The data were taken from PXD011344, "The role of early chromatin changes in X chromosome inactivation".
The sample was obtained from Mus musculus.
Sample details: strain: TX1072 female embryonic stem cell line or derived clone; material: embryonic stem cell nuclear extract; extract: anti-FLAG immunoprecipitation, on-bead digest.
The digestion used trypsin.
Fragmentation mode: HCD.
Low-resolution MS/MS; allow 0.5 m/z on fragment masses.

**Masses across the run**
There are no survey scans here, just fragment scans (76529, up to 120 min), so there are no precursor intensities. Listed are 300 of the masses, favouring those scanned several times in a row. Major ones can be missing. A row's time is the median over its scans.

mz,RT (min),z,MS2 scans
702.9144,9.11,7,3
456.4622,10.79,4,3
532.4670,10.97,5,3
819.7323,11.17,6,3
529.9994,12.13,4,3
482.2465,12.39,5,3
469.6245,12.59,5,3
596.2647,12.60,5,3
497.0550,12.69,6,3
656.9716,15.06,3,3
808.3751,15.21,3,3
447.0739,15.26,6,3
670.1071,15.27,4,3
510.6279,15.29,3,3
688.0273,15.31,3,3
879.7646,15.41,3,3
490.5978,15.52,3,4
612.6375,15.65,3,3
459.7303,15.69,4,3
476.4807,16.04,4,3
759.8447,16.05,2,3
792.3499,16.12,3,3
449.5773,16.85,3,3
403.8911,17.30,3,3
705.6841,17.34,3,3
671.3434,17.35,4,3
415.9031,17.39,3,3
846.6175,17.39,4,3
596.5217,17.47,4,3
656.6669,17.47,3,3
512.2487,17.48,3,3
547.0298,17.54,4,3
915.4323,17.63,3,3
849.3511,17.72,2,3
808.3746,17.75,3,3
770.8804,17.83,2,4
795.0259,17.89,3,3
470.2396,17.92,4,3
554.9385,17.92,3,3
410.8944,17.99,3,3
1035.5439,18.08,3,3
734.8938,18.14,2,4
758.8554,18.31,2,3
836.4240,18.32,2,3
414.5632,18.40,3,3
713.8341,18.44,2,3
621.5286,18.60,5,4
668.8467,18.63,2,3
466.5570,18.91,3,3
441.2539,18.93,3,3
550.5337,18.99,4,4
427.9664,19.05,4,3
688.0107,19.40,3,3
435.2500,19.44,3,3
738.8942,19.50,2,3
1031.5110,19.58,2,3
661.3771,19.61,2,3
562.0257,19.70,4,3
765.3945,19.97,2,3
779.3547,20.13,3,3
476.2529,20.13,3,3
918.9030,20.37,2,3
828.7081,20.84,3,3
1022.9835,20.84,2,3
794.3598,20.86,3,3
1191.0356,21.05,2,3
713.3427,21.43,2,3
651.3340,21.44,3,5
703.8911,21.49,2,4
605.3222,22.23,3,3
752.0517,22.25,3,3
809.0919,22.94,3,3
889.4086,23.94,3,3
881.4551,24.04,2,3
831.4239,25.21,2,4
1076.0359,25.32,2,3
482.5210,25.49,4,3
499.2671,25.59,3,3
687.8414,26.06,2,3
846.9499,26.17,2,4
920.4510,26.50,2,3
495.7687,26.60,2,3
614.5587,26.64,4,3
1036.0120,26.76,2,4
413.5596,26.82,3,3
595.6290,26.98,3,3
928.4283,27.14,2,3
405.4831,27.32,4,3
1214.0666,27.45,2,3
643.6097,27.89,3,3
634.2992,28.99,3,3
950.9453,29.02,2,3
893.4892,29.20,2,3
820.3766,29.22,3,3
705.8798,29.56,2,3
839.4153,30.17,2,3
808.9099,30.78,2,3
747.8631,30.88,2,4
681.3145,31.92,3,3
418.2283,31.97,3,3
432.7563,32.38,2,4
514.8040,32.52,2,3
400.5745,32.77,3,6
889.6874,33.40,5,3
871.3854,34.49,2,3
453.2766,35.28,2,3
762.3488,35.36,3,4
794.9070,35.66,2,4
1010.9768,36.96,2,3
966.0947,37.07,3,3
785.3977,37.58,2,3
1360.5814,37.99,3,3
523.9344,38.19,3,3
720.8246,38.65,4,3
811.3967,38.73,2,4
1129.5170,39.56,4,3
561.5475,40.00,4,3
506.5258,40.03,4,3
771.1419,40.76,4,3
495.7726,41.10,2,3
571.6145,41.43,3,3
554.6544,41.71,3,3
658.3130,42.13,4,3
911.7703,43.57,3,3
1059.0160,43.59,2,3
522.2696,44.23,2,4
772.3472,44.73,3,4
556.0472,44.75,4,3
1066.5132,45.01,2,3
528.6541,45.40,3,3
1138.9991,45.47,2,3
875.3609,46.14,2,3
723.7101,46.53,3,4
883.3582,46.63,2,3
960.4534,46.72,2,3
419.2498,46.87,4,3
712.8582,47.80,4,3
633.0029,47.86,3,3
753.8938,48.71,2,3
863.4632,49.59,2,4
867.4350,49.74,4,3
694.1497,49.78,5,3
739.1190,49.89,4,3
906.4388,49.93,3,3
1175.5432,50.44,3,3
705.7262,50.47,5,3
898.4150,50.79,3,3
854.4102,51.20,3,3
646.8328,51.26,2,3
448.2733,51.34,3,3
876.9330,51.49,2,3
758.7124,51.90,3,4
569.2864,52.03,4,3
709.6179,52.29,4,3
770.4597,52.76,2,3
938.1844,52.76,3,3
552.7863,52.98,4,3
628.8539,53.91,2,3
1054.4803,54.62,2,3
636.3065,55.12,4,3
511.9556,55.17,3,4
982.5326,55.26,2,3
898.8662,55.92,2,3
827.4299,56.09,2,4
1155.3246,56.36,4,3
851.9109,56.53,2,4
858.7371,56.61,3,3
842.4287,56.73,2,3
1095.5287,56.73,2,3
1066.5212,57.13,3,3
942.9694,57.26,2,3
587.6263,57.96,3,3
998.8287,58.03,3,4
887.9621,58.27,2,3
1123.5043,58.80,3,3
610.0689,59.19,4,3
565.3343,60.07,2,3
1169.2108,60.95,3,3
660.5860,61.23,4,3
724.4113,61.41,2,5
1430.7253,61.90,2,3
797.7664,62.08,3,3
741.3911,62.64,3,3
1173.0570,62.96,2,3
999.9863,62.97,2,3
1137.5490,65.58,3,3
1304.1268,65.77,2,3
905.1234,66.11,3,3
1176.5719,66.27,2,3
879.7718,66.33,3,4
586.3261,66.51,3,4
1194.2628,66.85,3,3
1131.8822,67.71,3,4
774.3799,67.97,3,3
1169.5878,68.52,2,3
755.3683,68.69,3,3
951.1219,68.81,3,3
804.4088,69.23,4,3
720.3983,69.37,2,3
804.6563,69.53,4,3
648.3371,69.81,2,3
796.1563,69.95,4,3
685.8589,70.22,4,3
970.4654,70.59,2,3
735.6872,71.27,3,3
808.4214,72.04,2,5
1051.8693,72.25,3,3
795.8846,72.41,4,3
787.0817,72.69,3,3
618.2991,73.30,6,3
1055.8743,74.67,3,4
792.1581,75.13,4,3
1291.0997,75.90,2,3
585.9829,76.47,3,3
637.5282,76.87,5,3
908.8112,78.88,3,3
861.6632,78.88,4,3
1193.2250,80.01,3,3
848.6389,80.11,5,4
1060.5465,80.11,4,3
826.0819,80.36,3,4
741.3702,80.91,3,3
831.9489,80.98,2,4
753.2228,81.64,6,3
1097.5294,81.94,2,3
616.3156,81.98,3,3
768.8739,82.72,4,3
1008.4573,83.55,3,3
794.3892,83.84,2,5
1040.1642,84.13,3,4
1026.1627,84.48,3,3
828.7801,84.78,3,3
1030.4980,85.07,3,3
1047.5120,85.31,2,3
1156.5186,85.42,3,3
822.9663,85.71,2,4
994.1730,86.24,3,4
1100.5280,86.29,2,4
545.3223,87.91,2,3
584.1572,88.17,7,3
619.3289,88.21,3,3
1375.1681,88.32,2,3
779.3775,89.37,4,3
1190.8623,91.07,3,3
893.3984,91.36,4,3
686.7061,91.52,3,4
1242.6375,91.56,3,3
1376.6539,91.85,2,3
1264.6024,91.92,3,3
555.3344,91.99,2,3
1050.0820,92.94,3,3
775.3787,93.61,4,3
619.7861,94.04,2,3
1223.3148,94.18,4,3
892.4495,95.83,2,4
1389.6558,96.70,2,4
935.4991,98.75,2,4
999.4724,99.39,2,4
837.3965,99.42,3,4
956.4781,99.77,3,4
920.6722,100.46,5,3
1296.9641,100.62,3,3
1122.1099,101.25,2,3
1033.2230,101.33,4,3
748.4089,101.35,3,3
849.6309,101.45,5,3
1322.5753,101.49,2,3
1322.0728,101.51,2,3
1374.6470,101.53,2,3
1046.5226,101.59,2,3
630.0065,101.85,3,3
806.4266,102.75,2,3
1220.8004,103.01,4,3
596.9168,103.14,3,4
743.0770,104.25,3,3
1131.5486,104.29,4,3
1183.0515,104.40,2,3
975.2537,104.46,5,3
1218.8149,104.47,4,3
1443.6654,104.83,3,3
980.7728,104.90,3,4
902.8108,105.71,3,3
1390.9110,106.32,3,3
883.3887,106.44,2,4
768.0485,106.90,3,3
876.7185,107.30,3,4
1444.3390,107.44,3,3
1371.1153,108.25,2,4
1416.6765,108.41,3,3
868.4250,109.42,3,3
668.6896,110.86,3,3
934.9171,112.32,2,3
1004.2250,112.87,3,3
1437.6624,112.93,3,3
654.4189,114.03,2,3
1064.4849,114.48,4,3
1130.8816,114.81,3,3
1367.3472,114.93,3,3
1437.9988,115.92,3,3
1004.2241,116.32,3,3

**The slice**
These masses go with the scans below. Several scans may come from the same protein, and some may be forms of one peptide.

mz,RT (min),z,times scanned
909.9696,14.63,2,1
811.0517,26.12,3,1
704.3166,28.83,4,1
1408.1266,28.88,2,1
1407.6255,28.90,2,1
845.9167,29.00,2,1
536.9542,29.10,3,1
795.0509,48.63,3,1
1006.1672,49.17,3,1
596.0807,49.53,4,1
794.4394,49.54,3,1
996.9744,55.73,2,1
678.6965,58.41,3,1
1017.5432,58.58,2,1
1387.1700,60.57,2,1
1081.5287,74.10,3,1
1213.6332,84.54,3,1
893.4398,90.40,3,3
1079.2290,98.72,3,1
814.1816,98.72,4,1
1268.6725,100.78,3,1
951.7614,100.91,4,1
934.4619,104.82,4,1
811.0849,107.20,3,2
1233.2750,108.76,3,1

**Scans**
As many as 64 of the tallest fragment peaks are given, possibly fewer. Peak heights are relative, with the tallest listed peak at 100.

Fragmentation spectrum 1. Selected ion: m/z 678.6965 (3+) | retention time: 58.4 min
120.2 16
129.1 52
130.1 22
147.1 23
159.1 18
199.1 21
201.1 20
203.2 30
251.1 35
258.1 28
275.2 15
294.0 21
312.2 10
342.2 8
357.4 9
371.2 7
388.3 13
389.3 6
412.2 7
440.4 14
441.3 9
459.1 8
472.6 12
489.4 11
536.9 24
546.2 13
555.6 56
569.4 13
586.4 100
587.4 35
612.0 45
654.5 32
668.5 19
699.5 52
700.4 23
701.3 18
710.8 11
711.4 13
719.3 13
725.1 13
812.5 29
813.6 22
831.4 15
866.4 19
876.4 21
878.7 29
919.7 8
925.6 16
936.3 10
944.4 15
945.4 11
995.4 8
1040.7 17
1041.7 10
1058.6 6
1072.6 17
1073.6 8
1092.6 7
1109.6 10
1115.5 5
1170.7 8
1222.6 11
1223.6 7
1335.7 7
Peak identities: 129.1 [y1-H2O] | 147.1 [y1] | 251.1 [a2] | 258.1 [y2-NH3] | 275.2 [y2] | 371.2 [y3-NH3] | 388.3 [y3] | 489.4 [y4] | 546.2 [b9-H2O(2+)] | 555.6 [b9(2+)] | 569.4 [y5-NH3] | 586.4 [y5] | 587.4 [y5 iso1] | 612.0 [b10(2+)] | 668.5 [b11(2+)] | 699.5 [y6] | 700.4 [y6 iso1] | 719.3 [b6] | 725.1 [b12(2+)] | 812.5 [y7] | 866.4 [b7] | 878.7 [y15(2+)] | 925.6 [y8] | 944.4 [b16(2+) or y16(2+)] | 1040.7 [y9] | 1041.7 [y9 iso1] | 1092.6 [b9-NH3] | 1109.6 [b9] | 1222.6 [b10] | 1223.6 [b10 iso1] | 1335.7 [b11]
Peptide call: FMSHSEFKDLILPTIQK
Confidence: 99%
Protein: Stalled ribosome sensor GCN1 (Gcn1, E9PVA8)

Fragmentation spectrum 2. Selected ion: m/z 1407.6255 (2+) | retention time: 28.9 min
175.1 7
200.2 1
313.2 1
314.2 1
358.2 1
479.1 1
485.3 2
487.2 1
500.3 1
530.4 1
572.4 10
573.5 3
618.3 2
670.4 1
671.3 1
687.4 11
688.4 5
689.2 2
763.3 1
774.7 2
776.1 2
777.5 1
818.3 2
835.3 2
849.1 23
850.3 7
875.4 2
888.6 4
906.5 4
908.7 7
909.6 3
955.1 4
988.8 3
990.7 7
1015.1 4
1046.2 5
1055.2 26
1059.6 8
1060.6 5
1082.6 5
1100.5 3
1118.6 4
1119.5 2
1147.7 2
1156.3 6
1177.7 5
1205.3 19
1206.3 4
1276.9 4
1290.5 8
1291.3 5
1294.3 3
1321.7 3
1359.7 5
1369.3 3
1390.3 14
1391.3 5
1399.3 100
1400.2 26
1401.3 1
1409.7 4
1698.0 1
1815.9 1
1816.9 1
Peak identities: 175.1 [y1] | 200.2 [a2] | 358.2 [b3-NH3] | 487.2 [b4-NH3] | 572.4 [y4] | 687.4 [y5] | 818.3 [b7-NH3] | 849.1 [y14(2+)] | 888.6 [b8-H2O] | 955.1 [y16(2+)] | 990.7 [y17(2+)] | 1046.2 [y18-H2O(2+)] | 1055.2 [y18(2+)] | 1059.6 [y8] | 1060.6 [y8 iso1] | 1100.5 [b10-H2O] | 1118.6 [b10] | 1119.5 [b10 iso1] | 1294.3 [y22(2+)]
Peptide call: QVFESDEAPDGSSYQDEQDDLKRR
Confidence: 90%
Protein: Dedicator of cytokinesis protein 7 (Dock7, Q8R1A4)

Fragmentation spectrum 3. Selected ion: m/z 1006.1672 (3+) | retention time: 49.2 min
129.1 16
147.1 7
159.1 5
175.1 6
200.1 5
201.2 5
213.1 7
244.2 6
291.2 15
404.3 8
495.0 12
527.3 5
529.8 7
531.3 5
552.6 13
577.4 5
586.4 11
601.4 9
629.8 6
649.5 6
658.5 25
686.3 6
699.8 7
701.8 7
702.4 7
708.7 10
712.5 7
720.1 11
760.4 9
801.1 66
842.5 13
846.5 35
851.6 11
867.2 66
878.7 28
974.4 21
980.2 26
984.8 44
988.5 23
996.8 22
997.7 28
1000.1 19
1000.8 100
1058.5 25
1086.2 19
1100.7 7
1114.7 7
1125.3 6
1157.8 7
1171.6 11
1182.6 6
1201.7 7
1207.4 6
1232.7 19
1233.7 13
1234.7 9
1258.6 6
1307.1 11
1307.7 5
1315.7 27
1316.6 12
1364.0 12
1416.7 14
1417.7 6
Peak identities: 129.1 [y1-H2O] | 147.1 [y1] | 244.2 [b2] | 291.2 [y3] | 404.3 [y4] | 495.0 [y9(2+)] | 529.8 [b10(2+)] | 531.3 [b5] | 552.6 [y10(2+)] | 586.4 [y6-H2O or b11(2+)] | 629.8 [b12(2+)] | 658.5 [b13(2+) or y12(2+)] | 699.8 [b14-H2O(2+)] | 701.8 [y13(2+)] | 708.7 [b14(2+)] | 760.4 [y7] | 801.1 [y15(2+)] | 846.5 [b8] | 851.6 [y16(2+) or b17(2+)] | 980.2 [y19(2+)] | 988.5 [y9] | 1058.5 [b10] | 1086.2 [y21(2+)] | 1171.6 [b11] | 1201.7 [y11-NH3] | 1207.4 [b23(2+)] | 1258.6 [b12] | 1307.1 [b25(2+)] | 1315.7 [b13 or y12] | 1364.0 [b26(2+)] | 1416.7 [b14] | 1417.7 [b14 iso1]
Peptide call: SRSLSNSNPDISGTPTSPDDEVRSIIGSK
Confidence: 99%
Protein: Dedicator of cytokinesis protein 7 (Dock7, Q8R1A4)

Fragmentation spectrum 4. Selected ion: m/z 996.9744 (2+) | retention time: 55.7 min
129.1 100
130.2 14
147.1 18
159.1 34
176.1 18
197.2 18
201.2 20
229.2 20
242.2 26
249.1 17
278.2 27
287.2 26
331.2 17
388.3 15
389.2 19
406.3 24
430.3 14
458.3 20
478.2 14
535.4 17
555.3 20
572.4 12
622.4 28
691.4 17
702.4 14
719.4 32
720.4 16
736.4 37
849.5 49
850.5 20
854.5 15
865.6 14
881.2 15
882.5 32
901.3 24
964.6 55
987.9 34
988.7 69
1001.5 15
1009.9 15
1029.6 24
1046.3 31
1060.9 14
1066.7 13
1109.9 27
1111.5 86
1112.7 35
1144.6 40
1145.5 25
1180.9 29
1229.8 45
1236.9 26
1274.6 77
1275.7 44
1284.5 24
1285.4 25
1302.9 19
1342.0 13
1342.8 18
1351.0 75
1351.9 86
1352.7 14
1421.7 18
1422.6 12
Peak identities: 129.1 [y1-H2O] | 147.1 [y1] | 242.2 [b2] | 278.2 [y2] | 388.3 [y3-H2O] | 389.2 [y3-NH3] | 406.3 [y3] | 430.3 [a4] | 458.3 [b4] | 535.4 [y4] | 555.3 [b5-NH3] | 572.4 [b5] | 622.4 [y5] | 691.4 [a6] | 702.4 [b6-NH3] | 719.4 [b6] | 720.4 [b6 iso1] | 736.4 [y6] | 849.5 [y7] | 850.5 [y7 iso1] | 854.5 [a7] | 882.5 [b7] | 964.6 [y8] | 987.9 [parent-H2O(2+)] | 1001.5 [a8] | 1029.6 [b8] | 1111.5 [y9] | 1112.7 [y9 iso1] | 1144.6 [b9] | 1145.5 [b9 iso1] | 1274.6 [y10] | 1275.7 [y10 iso1] | 1421.7 [y11] | 1422.6 [y11 iso1]
Peptide call: KISENFYFDLNSEQMK
Confidence: 99%
Protein: Dedicator of cytokinesis protein 7 (Dock7, Q8R1A4)

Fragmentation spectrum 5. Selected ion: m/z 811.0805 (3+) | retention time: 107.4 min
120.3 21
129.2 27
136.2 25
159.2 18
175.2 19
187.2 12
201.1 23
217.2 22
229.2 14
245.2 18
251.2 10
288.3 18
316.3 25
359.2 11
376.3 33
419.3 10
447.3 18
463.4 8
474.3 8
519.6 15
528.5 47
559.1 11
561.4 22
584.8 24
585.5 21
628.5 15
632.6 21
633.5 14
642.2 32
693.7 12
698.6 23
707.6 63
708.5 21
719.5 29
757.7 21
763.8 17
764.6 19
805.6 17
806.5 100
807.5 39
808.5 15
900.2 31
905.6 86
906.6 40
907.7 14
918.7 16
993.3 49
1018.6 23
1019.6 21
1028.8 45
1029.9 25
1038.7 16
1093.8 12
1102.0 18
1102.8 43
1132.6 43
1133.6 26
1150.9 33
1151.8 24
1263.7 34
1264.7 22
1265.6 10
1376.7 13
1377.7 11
Peak identities: 120.3 [imm(F)] | 159.2 [imm(W)] | 175.2 [y1] | 201.1 [a2] | 229.2 [b2] | 376.3 [b3] | 419.3 [a4] | 447.3 [b4] | 528.5 [b9(2+)] | 561.4 [y5] | 584.8 [b10(2+)] | 632.6 [y12(2+) or y6] | 698.6 [b12-H2O(2+)] | 707.6 [b12(2+)] | 719.5 [y7] | 757.7 [y14(2+)] | 806.5 [y8] | 807.5 [y8 iso1] | 900.2 [y17(2+)] | 905.6 [y9] | 906.6 [y9 iso1] | 918.7 [b8] | 993.3 [y18(2+)] | 1018.6 [y10] | 1028.8 [y19(2+)] | 1132.6 [y11] | 1133.6 [y11 iso1] | 1150.9 [y21(2+)] | 1263.7 [y12] | 1264.7 [y12 iso1] | 1376.7 [y13] | 1377.7 [y13 iso1]
Peptide call: MPFAWTAIHLMNIVSSAGSLER
Confidence: 99%
Protein: Dedicator of cytokinesis protein 7 (Dock7, Q8R1A4)

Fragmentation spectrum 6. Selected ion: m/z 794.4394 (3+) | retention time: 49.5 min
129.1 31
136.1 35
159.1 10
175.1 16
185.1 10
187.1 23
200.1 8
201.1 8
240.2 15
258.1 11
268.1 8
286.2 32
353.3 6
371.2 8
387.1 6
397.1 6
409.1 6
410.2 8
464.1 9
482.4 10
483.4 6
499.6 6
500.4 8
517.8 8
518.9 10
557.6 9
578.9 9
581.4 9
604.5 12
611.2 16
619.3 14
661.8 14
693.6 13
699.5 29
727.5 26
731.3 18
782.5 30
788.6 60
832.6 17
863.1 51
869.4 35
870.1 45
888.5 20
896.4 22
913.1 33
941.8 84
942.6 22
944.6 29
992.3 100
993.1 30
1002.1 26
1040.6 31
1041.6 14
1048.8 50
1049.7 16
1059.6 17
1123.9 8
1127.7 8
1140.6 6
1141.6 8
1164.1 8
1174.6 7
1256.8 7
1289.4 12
Peak identities: 159.1 [a2] | 175.1 [y1] | 187.1 [b2] | 258.1 [a3] | 268.1 [b3-H2O] | 286.2 [b3] | 387.1 [y3] | 464.1 [y9(2+)] | 482.4 [y4-H2O or b5-H2O] | 499.6 [y10(2+)] | 500.4 [y4 or b5] | 557.6 [y5 or b6] | 619.3 [b12-H2O(2+) or y12-H2O(2+)] | 661.8 [y19(3+)] | 727.5 [y7] | 788.6 [parent-H2O(3+)] | 869.4 [y16(2+)] | 913.1 [y17(2+) or b18(2+)] | 941.8 [y18(2+) or b19(2+)] | 992.3 [y19(2+)] | 1048.8 [y20(2+)]
Peptide call: EGVLTGSPEQKEEAAKGLGLVIR
Confidence: 99%
Protein: Stalled ribosome sensor GCN1 (Gcn1, E9PVA8)

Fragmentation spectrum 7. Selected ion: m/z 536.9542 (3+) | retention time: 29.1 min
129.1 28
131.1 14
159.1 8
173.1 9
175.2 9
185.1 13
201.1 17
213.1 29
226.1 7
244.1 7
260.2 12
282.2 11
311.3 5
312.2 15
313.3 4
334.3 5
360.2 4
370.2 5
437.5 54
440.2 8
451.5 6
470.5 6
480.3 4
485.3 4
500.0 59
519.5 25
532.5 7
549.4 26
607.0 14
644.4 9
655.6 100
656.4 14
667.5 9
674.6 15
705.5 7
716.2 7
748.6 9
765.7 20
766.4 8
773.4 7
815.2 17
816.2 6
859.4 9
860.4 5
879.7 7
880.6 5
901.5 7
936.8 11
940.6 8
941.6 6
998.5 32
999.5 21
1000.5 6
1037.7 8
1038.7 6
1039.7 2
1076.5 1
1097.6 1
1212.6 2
Peak identities: 173.1 [a2] | 175.2 [y1] | 201.1 [b2] | 282.2 [b3-H2O] | 360.2 [y3] | 437.5 [y11(3+)] | 451.5 [y7(2+)] | 470.5 [y12(3+)] | 500.0 [y8(2+)] | 549.4 [y9(2+)] | 607.0 [y10(2+)] | 644.4 [y5] | 655.6 [y11(2+)] | 748.6 [y13(2+)] | 773.4 [y6] | 901.5 [y7] | 998.5 [y8] | 999.5 [y8 iso1] | 1097.6 [y9] | 1212.6 [y10]
Peptide call: LSVPDVPKEHFGQR
Confidence: 99%
Protein: Dedicator of cytokinesis protein 7 (Dock7, Q8R1A4)

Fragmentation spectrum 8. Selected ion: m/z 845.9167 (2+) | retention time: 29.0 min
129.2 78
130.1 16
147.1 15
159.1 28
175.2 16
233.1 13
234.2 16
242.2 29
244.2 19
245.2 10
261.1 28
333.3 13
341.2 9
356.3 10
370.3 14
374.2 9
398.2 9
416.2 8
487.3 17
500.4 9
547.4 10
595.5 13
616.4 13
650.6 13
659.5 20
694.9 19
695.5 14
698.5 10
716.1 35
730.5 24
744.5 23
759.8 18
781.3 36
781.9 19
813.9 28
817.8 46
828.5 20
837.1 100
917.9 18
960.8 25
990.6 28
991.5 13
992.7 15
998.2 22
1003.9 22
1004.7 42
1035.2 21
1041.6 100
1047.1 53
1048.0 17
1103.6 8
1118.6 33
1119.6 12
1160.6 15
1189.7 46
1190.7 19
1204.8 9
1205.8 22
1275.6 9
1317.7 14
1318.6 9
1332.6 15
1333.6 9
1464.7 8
Peak identities: 175.2 [y1] | 233.1 [a2] | 261.1 [b2] | 356.3 [b3-H2O] | 374.2 [b3] | 416.2 [y3] | 487.3 [y4] | 595.5 [y10(2+)] | 616.4 [y5] | 659.5 [y11(2+)] | 716.1 [y12(2+)] | 744.5 [y6] | 781.3 [y13(2+)] | 837.1 [parent-H2O(2+)] | 990.6 [y8] | 991.5 [y8 iso1] | 1118.6 [y9] | 1119.6 [y9 iso1] | 1189.7 [y10] | 1190.7 [y10 iso1] | 1275.6 [b11] | 1317.7 [y11] | 1318.6 [y11 iso1]
Peptide call: EMLQAQMDKEAQIR
Confidence: 99%
Protein: Stalled ribosome sensor GCN1 (Gcn1, E9PVA8)

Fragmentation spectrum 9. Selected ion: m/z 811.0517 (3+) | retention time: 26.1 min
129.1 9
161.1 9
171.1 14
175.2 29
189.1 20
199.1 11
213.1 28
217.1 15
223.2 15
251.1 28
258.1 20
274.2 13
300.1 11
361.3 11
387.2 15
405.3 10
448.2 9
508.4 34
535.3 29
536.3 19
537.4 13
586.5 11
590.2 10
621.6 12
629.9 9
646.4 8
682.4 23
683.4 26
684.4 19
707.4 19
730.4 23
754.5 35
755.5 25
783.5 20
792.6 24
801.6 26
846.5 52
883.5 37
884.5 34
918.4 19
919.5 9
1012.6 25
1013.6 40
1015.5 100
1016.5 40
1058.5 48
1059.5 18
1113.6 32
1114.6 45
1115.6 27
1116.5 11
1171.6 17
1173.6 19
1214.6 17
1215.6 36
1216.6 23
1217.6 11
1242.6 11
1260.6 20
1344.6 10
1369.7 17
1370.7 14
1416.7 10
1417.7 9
Compared with scan 3, this peptide measures about 585.35 Da lighter. Shared peaks include that scan's b8, b10, b11, b12(2+) and b14. Moved by the same mass, divided by the ion's charge: that scan's y7 to 175.2 (y1 here), y15(2+) to 508.4 (y9(2+) here).
Peak identities: 175.2 [y1] | 274.2 [y2] | 508.4 [y9(2+)] | 586.5 [b11(2+)] | 629.9 [b12(2+)] | 730.4 [y6] | 846.5 [b8] | 918.4 [y8] | 919.5 [y8 iso1] | 1015.5 [y9] | 1016.5 [y9 iso1] | 1058.5 [b10] | 1059.5 [b10 iso1] | 1116.5 [y10] | 1171.6 [b11] | 1173.6 [y11] | 1242.6 [y12-H2O] | 1260.6 [y12] | 1416.7 [b14] | 1417.7 [b14 iso1]
Peptide call: SRSLSNSNPDISGTPTSPDDEVR
Confidence: 90%
Protein: Dedicator of cytokinesis protein 7 (Dock7, Q8R1A4)

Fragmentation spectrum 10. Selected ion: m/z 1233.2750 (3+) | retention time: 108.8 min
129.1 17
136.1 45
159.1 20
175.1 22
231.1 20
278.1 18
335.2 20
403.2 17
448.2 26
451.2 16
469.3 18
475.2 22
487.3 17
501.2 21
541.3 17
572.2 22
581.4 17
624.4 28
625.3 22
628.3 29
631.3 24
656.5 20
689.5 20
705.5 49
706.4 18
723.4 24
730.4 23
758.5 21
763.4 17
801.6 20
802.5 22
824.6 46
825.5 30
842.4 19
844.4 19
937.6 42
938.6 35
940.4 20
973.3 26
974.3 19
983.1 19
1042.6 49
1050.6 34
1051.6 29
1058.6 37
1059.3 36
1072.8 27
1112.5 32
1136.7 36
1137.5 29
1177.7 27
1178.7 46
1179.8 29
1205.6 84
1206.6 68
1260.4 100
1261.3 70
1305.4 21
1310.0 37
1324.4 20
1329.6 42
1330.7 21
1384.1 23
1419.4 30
Peak identities: 136.1 [imm(Y)] | 175.1 [y1] | 231.1 [b2] | 469.3 [y4-H2O or y8(2+)] | 487.3 [y4] | 624.4 [y5] | 705.5 [y6-H2O or b6] | 723.4 [y6] | 802.5 [b7 or y14(2+)] | 824.6 [y7] | 825.5 [y7 iso1] | 937.6 [y8] | 1050.6 [y9] | 1178.7 [y10] | 1179.8 [y10 iso1] | 1260.4 [b21(2+)] | 1324.4 [b22(2+)]
Peptide call: MVLTEMPYHSEEEEEQMAQILQILTVHAQLR selected as M+1
Confidence: 90%
Protein: Stalled ribosome sensor GCN1 (Gcn1, E9PVA8)

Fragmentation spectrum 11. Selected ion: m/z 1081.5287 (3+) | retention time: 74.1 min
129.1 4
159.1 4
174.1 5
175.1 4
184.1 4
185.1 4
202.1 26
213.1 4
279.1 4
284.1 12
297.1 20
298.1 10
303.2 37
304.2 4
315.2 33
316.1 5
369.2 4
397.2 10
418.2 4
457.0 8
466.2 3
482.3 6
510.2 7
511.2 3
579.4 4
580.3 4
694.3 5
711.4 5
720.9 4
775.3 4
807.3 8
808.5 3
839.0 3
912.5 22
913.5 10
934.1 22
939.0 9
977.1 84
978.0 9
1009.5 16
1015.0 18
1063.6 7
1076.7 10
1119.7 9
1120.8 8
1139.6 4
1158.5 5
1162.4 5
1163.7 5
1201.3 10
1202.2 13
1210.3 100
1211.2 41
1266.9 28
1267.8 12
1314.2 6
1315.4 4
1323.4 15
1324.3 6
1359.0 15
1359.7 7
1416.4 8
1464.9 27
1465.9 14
Peak identities: 174.1 [a2] | 184.1 [b2-H2O] | 202.1 [b2] | 297.1 [b3-H2O] | 303.2 [y2] | 315.2 [b3] | 418.2 [y3] | 457.0 [y7(2+)] | 510.2 [b5-NH3] | 511.2 [b5-NH3 iso1] | 580.3 [b6-H2O] | 694.3 [b7-NH3] | 711.4 [b7] | 775.3 [y6] | 912.5 [y7] | 913.5 [y7 iso1] | 934.1 [y15(2+)] | 977.1 [y25(3+)] | 1009.5 [y8-H2O] | 1015.0 [y26(3+)] | 1201.3 [y20-H2O(2+)] | 1210.3 [y20(2+)] | 1266.9 [y21(2+)] | 1314.2 [y22-H2O(2+)] | 1323.4 [y22(2+)] | 1359.0 [y23(2+)] | 1359.7 [b13-NH3] | 1416.4 [y24(2+)] | 1464.9 [y25(2+)]
Peptide call: NSLPDALLPNLLDRTPNEEIDHQNDDQR
Confidence: 90%
Protein: Dedicator of cytokinesis protein 7 (Dock7, Q8R1A4)

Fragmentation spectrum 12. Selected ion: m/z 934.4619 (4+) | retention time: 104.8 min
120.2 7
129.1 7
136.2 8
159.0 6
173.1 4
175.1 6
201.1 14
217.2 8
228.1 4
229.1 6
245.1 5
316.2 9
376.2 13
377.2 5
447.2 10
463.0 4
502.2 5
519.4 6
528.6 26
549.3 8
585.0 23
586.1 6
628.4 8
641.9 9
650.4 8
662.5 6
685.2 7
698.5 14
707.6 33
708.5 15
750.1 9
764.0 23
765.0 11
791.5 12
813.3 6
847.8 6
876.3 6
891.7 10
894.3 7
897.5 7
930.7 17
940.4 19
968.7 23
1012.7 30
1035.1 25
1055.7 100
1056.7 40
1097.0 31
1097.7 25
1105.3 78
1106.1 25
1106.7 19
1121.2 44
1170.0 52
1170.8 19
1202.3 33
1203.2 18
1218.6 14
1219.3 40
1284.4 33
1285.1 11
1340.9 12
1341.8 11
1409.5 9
Compared with scan 5, the neutral mass is about 1303.60 Da heavier. Recurring here: that scan's b2, b3, b4, b9(2+), b10(2+), b12(2+) and y1. Moved by the same mass, divided by the ion's charge: scan 5's y14(2+) to 1409.5 (y26(2+) here).
Peak identities: 120.2 [imm(F)] | 159.0 [imm(W)] | 175.1 [y1] | 201.1 [a2] | 229.1 [b2] | 376.2 [b3] | 447.2 [b4] | 528.6 [b9(2+)] | 549.3 [y5] | 585.0 [b10(2+)] | 650.4 [b11(2+)] | 707.6 [b12(2+)] | 764.0 [b13(2+)] | 791.5 [y7] | 894.3 [y25(3+)] | 968.7 [y18(2+)] | 1035.1 [y29(3+)] | 1097.0 [y30(3+)] | 1105.3 [y21(2+)] | 1170.0 [y32(3+)] | 1202.3 [y33(3+)] | 1218.6 [y23(2+)] | 1284.4 [y24(2+)] | 1340.9 [y25(2+)] | 1409.5 [y26(2+)]
Peptide call: MPFAWTAIHLMNIVSSAGSLERDSTEVEISTGER
Confidence: 99%
Protein: Dedicator of cytokinesis protein 7 (Dock7, Q8R1A4)

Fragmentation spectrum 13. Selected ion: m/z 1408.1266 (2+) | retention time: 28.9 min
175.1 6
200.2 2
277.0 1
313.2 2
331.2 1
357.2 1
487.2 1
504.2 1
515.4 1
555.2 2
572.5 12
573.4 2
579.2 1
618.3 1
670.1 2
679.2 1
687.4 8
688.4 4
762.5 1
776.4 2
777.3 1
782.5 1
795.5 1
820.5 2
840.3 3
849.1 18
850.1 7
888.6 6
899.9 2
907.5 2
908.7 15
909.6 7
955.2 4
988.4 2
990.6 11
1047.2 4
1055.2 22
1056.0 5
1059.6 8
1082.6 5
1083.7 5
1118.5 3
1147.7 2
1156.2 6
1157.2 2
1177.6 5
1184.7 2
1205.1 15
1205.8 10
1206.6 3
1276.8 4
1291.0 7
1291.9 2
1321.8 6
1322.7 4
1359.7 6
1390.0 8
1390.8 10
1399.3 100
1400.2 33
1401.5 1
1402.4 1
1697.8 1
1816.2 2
Peak identities: 175.1 [y1] | 200.2 [a2] | 331.2 [y2] | 572.5 [y4] | 687.4 [y5] | 849.1 [y14(2+)] | 888.6 [b8-H2O] | 955.2 [y16(2+)] | 990.6 [y17(2+)] | 1055.2 [y18(2+)] | 1059.6 [y8] | 1118.5 [b10] | 1156.2 [y20(2+)]
Peptide call: QVFESDEAPDGSSYQDEQDDLKRR selected as M+1
Confidence: 98%
Protein: Dedicator of cytokinesis protein 7 (Dock7, Q8R1A4)

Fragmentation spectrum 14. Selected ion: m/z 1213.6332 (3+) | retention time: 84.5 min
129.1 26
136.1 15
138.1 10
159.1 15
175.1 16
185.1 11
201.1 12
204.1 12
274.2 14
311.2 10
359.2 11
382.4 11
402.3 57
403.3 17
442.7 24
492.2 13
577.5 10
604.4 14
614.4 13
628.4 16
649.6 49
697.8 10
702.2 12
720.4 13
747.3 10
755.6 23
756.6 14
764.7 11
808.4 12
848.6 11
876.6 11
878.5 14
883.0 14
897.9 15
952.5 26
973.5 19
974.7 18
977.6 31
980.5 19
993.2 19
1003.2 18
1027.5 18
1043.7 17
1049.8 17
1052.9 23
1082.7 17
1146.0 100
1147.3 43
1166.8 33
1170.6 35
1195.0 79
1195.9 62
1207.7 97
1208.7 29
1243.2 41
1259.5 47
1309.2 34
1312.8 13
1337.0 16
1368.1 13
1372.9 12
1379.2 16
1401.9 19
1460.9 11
Peak identities: 129.1 [y1-H2O] | 136.1 [imm(Y)] | 201.1 [b2] | 311.2 [b3-H2O] | 402.3 [y3] | 403.3 [y3 iso1] | 442.7 [y7(2+)] | 492.2 [b4] | 614.4 [y5] | 649.6 [y11(2+)] | 720.4 [b6] | 755.6 [y13(2+)] | 764.7 [y19(3+)] | 878.5 [y15(2+)] | 973.5 [y25(3+)] | 1146.0 [y19(2+)] | 1170.6 [b20(2+)] | 1195.0 [y20(2+)]
Peptide call: LSQYLDSSQVKPLFQFFVPDALNDRNPDVRK selected as M+2
Confidence: 60%
Not ruled out: LSQYLDSSQVKPLFQFFVPDALN[+0.9840]DRNPDVRK selected as M+1 [15%]; LSQYLDSSQVKPLFQFFVPDALNDRN[+0.9840]PDVRK selected as M+1 [10%]
Protein: Stalled ribosome sensor GCN1 (Gcn1, E9PVA8)

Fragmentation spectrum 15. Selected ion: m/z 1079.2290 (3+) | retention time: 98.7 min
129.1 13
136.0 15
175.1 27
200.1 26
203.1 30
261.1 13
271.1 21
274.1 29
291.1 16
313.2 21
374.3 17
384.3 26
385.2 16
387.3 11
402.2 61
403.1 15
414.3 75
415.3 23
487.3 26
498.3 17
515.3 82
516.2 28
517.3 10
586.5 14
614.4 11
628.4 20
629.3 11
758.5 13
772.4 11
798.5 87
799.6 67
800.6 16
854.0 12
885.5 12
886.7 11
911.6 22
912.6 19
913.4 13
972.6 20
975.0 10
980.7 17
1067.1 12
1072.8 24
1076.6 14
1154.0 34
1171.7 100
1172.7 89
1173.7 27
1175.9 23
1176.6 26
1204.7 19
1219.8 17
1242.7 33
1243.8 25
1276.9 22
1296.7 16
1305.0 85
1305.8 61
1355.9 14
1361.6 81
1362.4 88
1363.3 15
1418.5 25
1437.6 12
Peak identities: 129.1 [y1-H2O] | 136.0 [imm(Y)] | 175.1 [a2] | 203.1 [b2] | 274.1 [b3] | 402.2 [b4] | 403.1 [b4 iso1] | 414.3 [y4] | 415.3 [y4 iso1] | 487.3 [a5] | 498.3 [b5-NH3 or y5-NH3] | 515.3 [y5] | 516.2 [y5 iso1] | 586.5 [y11(2+)] | 614.4 [y6] | 628.4 [b6] | 629.3 [b6 iso1] | 798.5 [y8] | 911.6 [y9] | 1076.6 [b10-NH3] | 1154.0 [y21(2+) or b21-H2O(2+)] | 1171.7 [y11] | 1172.7 [y11 iso1] | 1219.8 [b22(2+)] | 1242.7 [y12] | 1243.8 [y12 iso1] | 1305.0 [y24(2+)] | 1355.9 [y13] | 1361.6 [y25(2+) or b25(2+)]
Peptide call: MAAQIIGNMYSLTDQKDLAPYLPSVTPGLK
Confidence: 99%
Protein: Stalled ribosome sensor GCN1 (Gcn1, E9PVA8)

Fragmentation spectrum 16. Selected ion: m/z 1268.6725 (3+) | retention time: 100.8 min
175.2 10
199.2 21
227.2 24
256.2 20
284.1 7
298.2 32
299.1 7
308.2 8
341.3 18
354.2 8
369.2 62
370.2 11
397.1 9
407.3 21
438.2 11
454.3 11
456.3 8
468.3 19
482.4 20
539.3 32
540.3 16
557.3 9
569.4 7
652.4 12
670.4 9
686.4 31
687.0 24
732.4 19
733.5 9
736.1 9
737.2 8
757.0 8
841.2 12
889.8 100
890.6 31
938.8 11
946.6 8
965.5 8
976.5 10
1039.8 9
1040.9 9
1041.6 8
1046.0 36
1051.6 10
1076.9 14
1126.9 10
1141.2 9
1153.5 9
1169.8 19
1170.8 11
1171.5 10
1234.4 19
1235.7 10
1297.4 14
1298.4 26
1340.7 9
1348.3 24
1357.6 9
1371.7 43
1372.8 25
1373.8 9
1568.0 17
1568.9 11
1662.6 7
Peak identities: 175.2 [y1] | 199.2 [a2] | 227.2 [b2] | 298.2 [b3] | 341.3 [a4] | 369.2 [b4] | 370.2 [b4 iso1] | 482.4 [b5] | 569.4 [b6] | 652.4 [b7-H2O] | 670.4 [b7] | 686.4 [y13(2+)] | 732.4 [y7] | 733.5 [y7 iso1] | 736.1 [y14(2+)] | 841.2 [y16(2+)] | 889.8 [y17(2+)] | 965.5 [b10-NH3] | 976.5 [y9] | 1040.9 [y20(2+)] | 1046.0 [y30(3+)] | 1076.9 [y21(2+)] | 1169.8 [y23(2+)] | 1234.4 [y24(2+)] | 1298.4 [y25(2+)] | 1371.7 [y13] | 1372.8 [y13 iso1] | 1568.0 [y30(2+)]
Peptide call: LIAALSTPSQQVQESVASCLPPLVPAVKEDAGGMIQR
Confidence: 99%
Protein: Stalled ribosome sensor GCN1 (Gcn1, E9PVA8)

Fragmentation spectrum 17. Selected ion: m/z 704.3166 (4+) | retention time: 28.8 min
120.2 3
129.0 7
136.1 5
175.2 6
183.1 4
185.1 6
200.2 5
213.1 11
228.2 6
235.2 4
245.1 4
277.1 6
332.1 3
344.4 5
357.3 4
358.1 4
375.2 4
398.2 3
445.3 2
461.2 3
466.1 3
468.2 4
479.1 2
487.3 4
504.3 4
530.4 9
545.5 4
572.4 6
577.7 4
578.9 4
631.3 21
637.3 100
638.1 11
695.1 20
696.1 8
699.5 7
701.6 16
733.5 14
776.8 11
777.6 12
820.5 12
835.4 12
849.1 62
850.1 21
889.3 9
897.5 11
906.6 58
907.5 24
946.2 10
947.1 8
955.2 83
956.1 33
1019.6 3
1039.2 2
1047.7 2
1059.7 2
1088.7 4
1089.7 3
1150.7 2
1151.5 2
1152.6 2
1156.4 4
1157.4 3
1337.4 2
Same neutral mass as scan 2, at another charge and at about the same time. Shared peaks include that scan's y1, y4, y8, y14(2+) and y16(2+).
Peak identities: 120.2 [imm(F)] | 136.1 [imm(Y)] | 175.2 [y1] | 200.2 [a2] | 228.2 [b2] | 344.4 [y5(2+)] | 357.3 [b3-H2O] | 375.2 [b3] | 487.3 [b4-NH3] | 504.3 [b4] | 530.4 [y8(2+)] | 572.4 [y4] | 637.3 [y16(3+)] | 733.5 [y11(2+)] | 776.8 [y12(2+)] | 820.5 [y13(2+)] | 835.4 [b7] | 849.1 [y14(2+)] | 889.3 [b8-NH3] | 897.5 [y15-H2O(2+)] | 906.6 [y15(2+)] | 946.2 [y16-H2O(2+) or y16-NH3(2+)] | 955.2 [y16(2+)] | 1059.7 [y8]
Peptide call: QVFESDEAPDGSSYQDEQDDLKRR
Confidence: 99%
Protein: Dedicator of cytokinesis protein 7 (Dock7, Q8R1A4)

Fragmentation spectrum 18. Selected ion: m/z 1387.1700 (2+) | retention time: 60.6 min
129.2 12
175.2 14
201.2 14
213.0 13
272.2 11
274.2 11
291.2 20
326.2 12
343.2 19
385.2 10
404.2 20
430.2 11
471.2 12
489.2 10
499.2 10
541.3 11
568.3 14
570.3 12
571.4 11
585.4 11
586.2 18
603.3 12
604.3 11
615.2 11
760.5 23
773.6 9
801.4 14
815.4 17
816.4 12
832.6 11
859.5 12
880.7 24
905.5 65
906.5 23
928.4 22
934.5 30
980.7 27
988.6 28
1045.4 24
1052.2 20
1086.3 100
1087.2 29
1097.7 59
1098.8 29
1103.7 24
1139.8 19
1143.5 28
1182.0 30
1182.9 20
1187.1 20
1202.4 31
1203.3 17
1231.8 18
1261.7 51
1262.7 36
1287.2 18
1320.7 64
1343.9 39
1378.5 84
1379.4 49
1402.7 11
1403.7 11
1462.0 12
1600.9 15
Relative to scan 3, this peptide measures about 243.15 Da lighter. Shared peaks include that scan's y3, y4, y7, y9 and y21(2+). Moved by the same mass: scan 3's b8 to 603.3 (b6 here), b10 to 815.4 (b8 here), b11 to 928.4 (b9 here).
Peak identities: 129.2 [y1-H2O] | 201.2 [b2] | 274.2 [y3-NH3] | 291.2 [y3] | 385.2 [b4-NH3] | 404.2 [y4] | 471.2 [b5-H2O] | 489.2 [b5] | 585.4 [b6-H2O] | 586.2 [b6-NH3] | 603.3 [b6] | 760.5 [y7] | 815.4 [b8] | 859.5 [y8] | 928.4 [b9] | 988.6 [y9] | 1086.3 [y21(2+)] | 1103.7 [y10] | 1287.2 [y25(2+)] | 1343.9 [y26(2+)] | 1378.5 [parent-H2O(2+)] | 1402.7 [y13] | 1403.7 [y13 iso1] | 1600.9 [y15]
Peptide call: SLSNSNPDISGTPTSPDDEVRSIIGSK
Confidence: 90%
Protein: Dedicator of cytokinesis protein 7 (Dock7, Q8R1A4)

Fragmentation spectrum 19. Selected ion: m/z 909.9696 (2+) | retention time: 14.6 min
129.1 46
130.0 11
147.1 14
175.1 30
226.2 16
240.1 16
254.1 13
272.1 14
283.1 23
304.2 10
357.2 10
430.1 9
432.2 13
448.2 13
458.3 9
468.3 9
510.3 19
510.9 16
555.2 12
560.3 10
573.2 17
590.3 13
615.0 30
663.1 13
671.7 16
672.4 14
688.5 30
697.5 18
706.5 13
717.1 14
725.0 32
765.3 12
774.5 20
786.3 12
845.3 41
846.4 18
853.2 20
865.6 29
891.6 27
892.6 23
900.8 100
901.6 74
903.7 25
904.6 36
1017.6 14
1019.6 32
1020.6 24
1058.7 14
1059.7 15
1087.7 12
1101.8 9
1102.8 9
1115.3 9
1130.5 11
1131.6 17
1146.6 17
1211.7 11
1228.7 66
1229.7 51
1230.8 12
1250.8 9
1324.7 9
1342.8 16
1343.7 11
Peak identities: 175.1 [y1] | 254.1 [b3-H2O] | 272.1 [b3] | 304.2 [y2] | 432.2 [y3] | 458.3 [b5-H2O] | 560.3 [y4] | 573.2 [b6-NH3] | 590.3 [b6] | 672.4 [y11(2+)] | 688.5 [y5] | 774.5 [y13(2+)] | 900.8 [parent-H2O(2+)] | 1017.6 [y8] | 1131.6 [b11] | 1211.7 [y10-H2O] | 1229.7 [y10] | 1230.8 [y10 iso1] | 1343.7 [y11]
Peptide call: LGTGFNPN[+0.9840]TLDKQKER
Confidence: 60%
Not ruled out: LGTGFN[+0.9840]PNTLDKQKER [35%]
Protein: Dedicator of cytokinesis protein 7 (Dock7, Q8R1A4)

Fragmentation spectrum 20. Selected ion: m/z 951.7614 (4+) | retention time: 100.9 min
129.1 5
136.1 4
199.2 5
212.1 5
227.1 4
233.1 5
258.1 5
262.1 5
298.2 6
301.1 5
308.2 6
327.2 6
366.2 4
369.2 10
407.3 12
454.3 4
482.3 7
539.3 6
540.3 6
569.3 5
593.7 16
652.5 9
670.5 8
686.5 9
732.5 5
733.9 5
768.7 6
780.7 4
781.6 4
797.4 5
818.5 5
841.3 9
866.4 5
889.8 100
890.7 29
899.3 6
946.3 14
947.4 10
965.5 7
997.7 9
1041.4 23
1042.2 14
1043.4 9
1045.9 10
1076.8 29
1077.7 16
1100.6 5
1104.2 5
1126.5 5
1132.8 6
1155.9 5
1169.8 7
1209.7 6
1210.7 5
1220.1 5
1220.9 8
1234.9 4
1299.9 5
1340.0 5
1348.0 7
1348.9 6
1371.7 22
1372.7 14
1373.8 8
Same neutral mass as scan 16, at another charge and at about the same time. The peaks in common include scan 16's b7, y7, y13, y13(2+), y16(2+), y17(2+), y21(2+) and y30(3+).
Peak identities: 199.2 [a2] | 227.1 [b2] | 298.2 [b3] | 369.2 [b4] | 482.3 [b5] | 569.3 [b6] | 652.5 [b7-H2O] | 670.5 [b7] | 686.5 [y13(2+)] | 732.5 [y7] | 841.3 [y16(2+)] | 889.8 [y17(2+)] | 946.3 [y18(2+)] | 965.5 [b10-NH3] | 997.7 [y19(2+)] | 1041.4 [y20(2+)] | 1045.9 [y30(3+)] | 1076.8 [y21(2+)] | 1209.7 [b12] | 1210.7 [b12 iso1] | 1348.0 [y26(2+)] | 1371.7 [y13] | 1372.7 [y13 iso1]
Peptide call: LIAALSTPSQQVQESVASCLPPLVPAVKEDAGGMIQR
Confidence: 90%
Protein: Stalled ribosome sensor GCN1 (Gcn1, E9PVA8)

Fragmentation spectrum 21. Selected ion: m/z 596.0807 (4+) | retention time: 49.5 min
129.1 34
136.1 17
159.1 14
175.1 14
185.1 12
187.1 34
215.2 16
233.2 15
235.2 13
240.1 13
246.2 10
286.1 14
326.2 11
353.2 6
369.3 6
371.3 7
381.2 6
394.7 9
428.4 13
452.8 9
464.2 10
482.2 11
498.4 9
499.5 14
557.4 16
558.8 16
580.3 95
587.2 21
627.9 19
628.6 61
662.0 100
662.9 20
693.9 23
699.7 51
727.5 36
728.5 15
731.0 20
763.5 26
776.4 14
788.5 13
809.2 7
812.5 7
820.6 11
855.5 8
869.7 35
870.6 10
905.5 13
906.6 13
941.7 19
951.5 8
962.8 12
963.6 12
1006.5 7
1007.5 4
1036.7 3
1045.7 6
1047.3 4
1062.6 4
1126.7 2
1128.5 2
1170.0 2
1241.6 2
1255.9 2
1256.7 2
The same neutral mass as scan 6, in a different charge state and at about the same time. The peaks in common include that scan's b2, b3, y1, y7, y10(2+), y16(2+) and y19(3+).
Peak identities: 159.1 [a2] | 175.1 [y1] | 187.1 [b2] | 286.1 [b3] | 369.3 [y3-H2O] | 381.2 [b4-H2O] | 428.4 [y8(2+)] | 482.2 [b5-H2O] | 499.5 [y10(2+)] | 557.4 [y5] | 580.3 [y16(3+)] | 628.6 [y12(2+) or b12(2+)] | 662.0 [y19(3+)] | 699.7 [y20(3+)] | 727.5 [y7] | 855.5 [y8] | 869.7 [y16(2+)] | 941.7 [y18(2+) or b19(2+)] | 1255.9 [y12]
Peptide call: EGVLTGSPEQKEEAAKGLGLVIR
Confidence: 99%
Protein: Stalled ribosome sensor GCN1 (Gcn1, E9PVA8)

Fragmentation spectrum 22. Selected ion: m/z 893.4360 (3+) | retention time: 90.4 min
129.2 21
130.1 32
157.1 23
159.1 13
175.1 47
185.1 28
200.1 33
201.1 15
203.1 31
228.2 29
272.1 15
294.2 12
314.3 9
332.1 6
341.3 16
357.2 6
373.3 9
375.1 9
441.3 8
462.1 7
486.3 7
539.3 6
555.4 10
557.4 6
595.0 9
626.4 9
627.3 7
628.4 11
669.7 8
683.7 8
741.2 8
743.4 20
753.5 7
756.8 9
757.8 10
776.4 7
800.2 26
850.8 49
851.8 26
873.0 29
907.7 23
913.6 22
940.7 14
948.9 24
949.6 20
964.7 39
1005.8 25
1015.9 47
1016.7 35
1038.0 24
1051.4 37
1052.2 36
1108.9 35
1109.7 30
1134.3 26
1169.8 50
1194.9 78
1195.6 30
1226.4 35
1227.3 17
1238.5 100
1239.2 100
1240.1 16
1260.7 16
Peak identities: 129.2 [y1-H2O] | 175.1 [a2] | 185.1 [b2-H2O] | 203.1 [b2] | 272.1 [b3-H2O] | 294.2 [y2] | 314.3 [y5(2+)] | 441.3 [y3] | 462.1 [b5] | 539.3 [y4-NH3] | 683.7 [y12(2+)] | 756.8 [y13(2+)] | 850.8 [y15(2+)] | 907.7 [y16(2+)] | 940.7 [y8] | 964.7 [y17(2+)] | 1015.9 [y18(2+)] | 1051.4 [y19(2+)] | 1108.9 [y20(2+)] | 1194.9 [y22(2+)] | 1238.5 [y23(2+)]
Peptide call: TTSGDDACNLTSFRPATLTVAN[+0.9840]FFK
Confidence: 70%
Protein: Dedicator of cytokinesis protein 7 (Dock7, Q8R1A4), if the peptide is right

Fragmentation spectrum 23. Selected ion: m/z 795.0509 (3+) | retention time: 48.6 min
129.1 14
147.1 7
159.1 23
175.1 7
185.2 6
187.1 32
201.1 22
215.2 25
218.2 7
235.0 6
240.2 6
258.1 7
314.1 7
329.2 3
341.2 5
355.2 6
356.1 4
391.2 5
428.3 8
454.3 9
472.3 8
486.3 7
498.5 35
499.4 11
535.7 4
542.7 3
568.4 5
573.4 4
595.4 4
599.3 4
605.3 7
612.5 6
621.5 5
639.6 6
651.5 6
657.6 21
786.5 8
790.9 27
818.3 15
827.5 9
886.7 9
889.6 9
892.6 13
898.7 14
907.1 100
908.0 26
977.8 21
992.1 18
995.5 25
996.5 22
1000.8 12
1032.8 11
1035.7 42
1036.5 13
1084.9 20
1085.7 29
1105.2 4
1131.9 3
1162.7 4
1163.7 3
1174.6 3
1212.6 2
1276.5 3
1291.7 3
Peak identities: 175.1 [y1] | 187.1 [a2] | 201.1 [b4(2+)] | 215.2 [b2] | 314.1 [b3] | 391.2 [y3] | 454.3 [b5-H2O] | 472.3 [b5] | 498.5 [b10-H2O(2+) or y8(2+)] | 612.5 [y10-H2O(2+)] | 621.5 [y10(2+)] | 898.7 [y7 or y15-NH3(2+)] | 907.1 [y15(2+)] | 992.1 [y17(2+)] | 995.5 [y8] | 1035.7 [y18(2+)] | 1084.9 [y19(2+)] | 1105.2 [b20(2+)]
Peptide call: TLVSAVPEESEMDPHVRDCIR
Confidence: 99%
Protein: Dedicator of cytokinesis protein 7 (Dock7, Q8R1A4)

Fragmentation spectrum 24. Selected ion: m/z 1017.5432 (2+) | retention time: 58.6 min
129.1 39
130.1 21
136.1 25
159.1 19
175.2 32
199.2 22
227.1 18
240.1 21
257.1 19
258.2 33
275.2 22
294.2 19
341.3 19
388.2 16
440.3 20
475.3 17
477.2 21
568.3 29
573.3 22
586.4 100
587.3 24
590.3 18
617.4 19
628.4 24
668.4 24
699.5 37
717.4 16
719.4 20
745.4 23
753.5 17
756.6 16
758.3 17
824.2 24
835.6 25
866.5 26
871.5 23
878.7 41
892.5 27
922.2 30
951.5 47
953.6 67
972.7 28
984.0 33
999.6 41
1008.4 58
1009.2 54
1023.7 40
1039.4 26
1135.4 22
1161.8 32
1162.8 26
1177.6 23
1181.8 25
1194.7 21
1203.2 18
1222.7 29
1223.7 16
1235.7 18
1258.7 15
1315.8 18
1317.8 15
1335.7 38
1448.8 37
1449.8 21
Same neutral mass as scan 1, at another charge and at about the same time. Recurring here: that scan's b10, b11, b11(2+), y2, y3, y5, y6 and y15(2+).
Peak identities: 129.1 [y1-H2O] | 275.2 [y2] | 388.2 [y3] | 475.3 [a4] | 568.3 [y5-H2O] | 586.4 [y5] | 587.3 [y5 iso1] | 590.3 [b5] | 668.4 [b11(2+)] | 699.5 [y6] | 719.4 [b6] | 824.2 [b14(2+)] | 866.5 [b7] | 878.7 [y15(2+)] | 1008.4 [parent-H2O(2+)] | 1023.7 [y9-NH3] | 1194.7 [a10] | 1222.7 [b10] | 1223.7 [b10 iso1] | 1315.8 [y11] | 1317.8 [b11-H2O] | 1335.7 [b11] | 1448.8 [b12] | 1449.8 [b12 iso1]
Peptide call: FMSHSEFKDLILPTIQK
Confidence: 99%
Protein: Stalled ribosome sensor GCN1 (Gcn1, E9PVA8)

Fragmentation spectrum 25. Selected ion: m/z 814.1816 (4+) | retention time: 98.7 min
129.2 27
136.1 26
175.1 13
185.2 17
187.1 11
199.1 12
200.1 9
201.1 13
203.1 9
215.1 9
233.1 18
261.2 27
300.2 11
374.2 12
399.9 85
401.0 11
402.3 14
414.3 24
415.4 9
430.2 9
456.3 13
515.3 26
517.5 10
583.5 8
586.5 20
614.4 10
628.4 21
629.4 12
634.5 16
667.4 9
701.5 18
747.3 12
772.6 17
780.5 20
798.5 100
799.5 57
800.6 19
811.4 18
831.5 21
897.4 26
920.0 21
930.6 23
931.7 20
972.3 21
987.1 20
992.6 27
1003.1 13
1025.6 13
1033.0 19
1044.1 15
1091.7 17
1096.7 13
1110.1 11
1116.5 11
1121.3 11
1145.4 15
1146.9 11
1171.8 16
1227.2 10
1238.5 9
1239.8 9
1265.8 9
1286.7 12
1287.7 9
Peak identities: 129.2 [y1-H2O] | 136.1 [imm(Y)] | 175.1 [a2] | 185.2 [b2-H2O] | 203.1 [b2] | 300.2 [y3-NH3] | 374.2 [a4] | 399.9 [y8(2+)] | 402.3 [b4] | 414.3 [y4] | 415.4 [y4 iso1] | 456.3 [y9(2+)] | 515.3 [b5 or y5] | 586.5 [y11(2+)] | 614.4 [y6] | 628.4 [b6] | 667.4 [b7-H2O] | 701.5 [y7] | 780.5 [y8-H2O] | 798.5 [y8] | 972.3 [y18(2+)] | 1171.8 [y11] | 1227.2 [y22(2+)]
Peptide call: MAAQIIGNM[+15.9949]YSLTDQKDLAPYLPSVTPGLK selected as M+2
Confidence: 80%
Not ruled out: MAAQIIGN[+0.9840]M[+15.9949]YSLTDQKDLAPYLPSVTPGLK selected as M+1 [10%]
Protein: Stalled ribosome sensor GCN1 (Gcn1, E9PVA8)

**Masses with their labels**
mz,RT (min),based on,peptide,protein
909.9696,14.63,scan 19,LGTGFNPN[+0.9840]TLDKQKER (site uncertain),Dock7
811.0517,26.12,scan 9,SRSLSNSNPDISGTPTSPDDEVR,Dock7
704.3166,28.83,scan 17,QVFESDEAPDGSSYQDEQDDLKRR,Dock7
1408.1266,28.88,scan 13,QVFESDEAPDGSSYQDEQDDLKRR selected as M+1,Dock7
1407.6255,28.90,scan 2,QVFESDEAPDGSSYQDEQDDLKRR,Dock7
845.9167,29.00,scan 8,EMLQAQMDKEAQIR,Gcn1
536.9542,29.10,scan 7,LSVPDVPKEHFGQR,Dock7
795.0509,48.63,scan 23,TLVSAVPEESEMDPHVRDCIR,Dock7
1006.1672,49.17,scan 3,SRSLSNSNPDISGTPTSPDDEVRSIIGSK,Dock7
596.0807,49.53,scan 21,EGVLTGSPEQKEEAAKGLGLVIR,Gcn1
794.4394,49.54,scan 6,EGVLTGSPEQKEEAAKGLGLVIR,Gcn1
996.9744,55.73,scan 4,KISENFYFDLNSEQMK,Dock7
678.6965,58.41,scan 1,FMSHSEFKDLILPTIQK,Gcn1
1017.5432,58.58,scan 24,FMSHSEFKDLILPTIQK,Gcn1
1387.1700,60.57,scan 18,SLSNSNPDISGTPTSPDDEVRSIIGSK,Dock7
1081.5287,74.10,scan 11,NSLPDALLPNLLDRTPNEEIDHQNDDQR,Dock7
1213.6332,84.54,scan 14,LSQYLDSSQVKPLFQFFVPDALNDRNPDVRK selected as M+2 (uncertain),Gcn1
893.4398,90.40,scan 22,TTSGDDACNLTSFRPATLTVAN[+0.9840]FFK (uncertain),"Dock7, if the peptide is right"
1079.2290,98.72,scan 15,MAAQIIGNMYSLTDQKDLAPYLPSVTPGLK,Gcn1
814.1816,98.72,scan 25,MAAQIIGNM[+15.9949]YSLTDQKDLAPYLPSVTPGLK selected as M+2 (uncertain),Gcn1
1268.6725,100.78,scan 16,LIAALSTPSQQVQESVASCLPPLVPAVKEDAGGMIQR,Gcn1
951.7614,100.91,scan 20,LIAALSTPSQQVQESVASCLPPLVPAVKEDAGGMIQR,Gcn1
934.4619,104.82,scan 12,MPFAWTAIHLMNIVSSAGSLERDSTEVEISTGER,Dock7
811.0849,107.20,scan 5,MPFAWTAIHLMNIVSSAGSLER,Dock7
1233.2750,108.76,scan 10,MVLTEMPYHSEEEEEQMAQILQILTVHAQLR selected as M+1,Gcn1

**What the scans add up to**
- Scans 1, 6, 8, 10, 14, 15, 16, 20, 21, 24 and 25: 7 peptides of Stalled ribosome sensor GCN1 (Gcn1, E9PVA8). These scans cover residues 252-268, 832-845, 987-1017, 1244-1274, 1344-1380, 1634-1663 and 2270-2292 of its 2671 residues.
- Scans 2, 3, 4, 5, 7, 9, 11, 12, 13, 17, 18, 19 and 23: 11 peptides of Dedicator of cytokinesis protein 7 (Dock7, Q8R1A4). These scans cover residues 98-118, 134-149, 156-179, 200-227, 251-264, 295-310, 396-429 and 894-922 of its 2130 residues. Scan 22 may belong here too.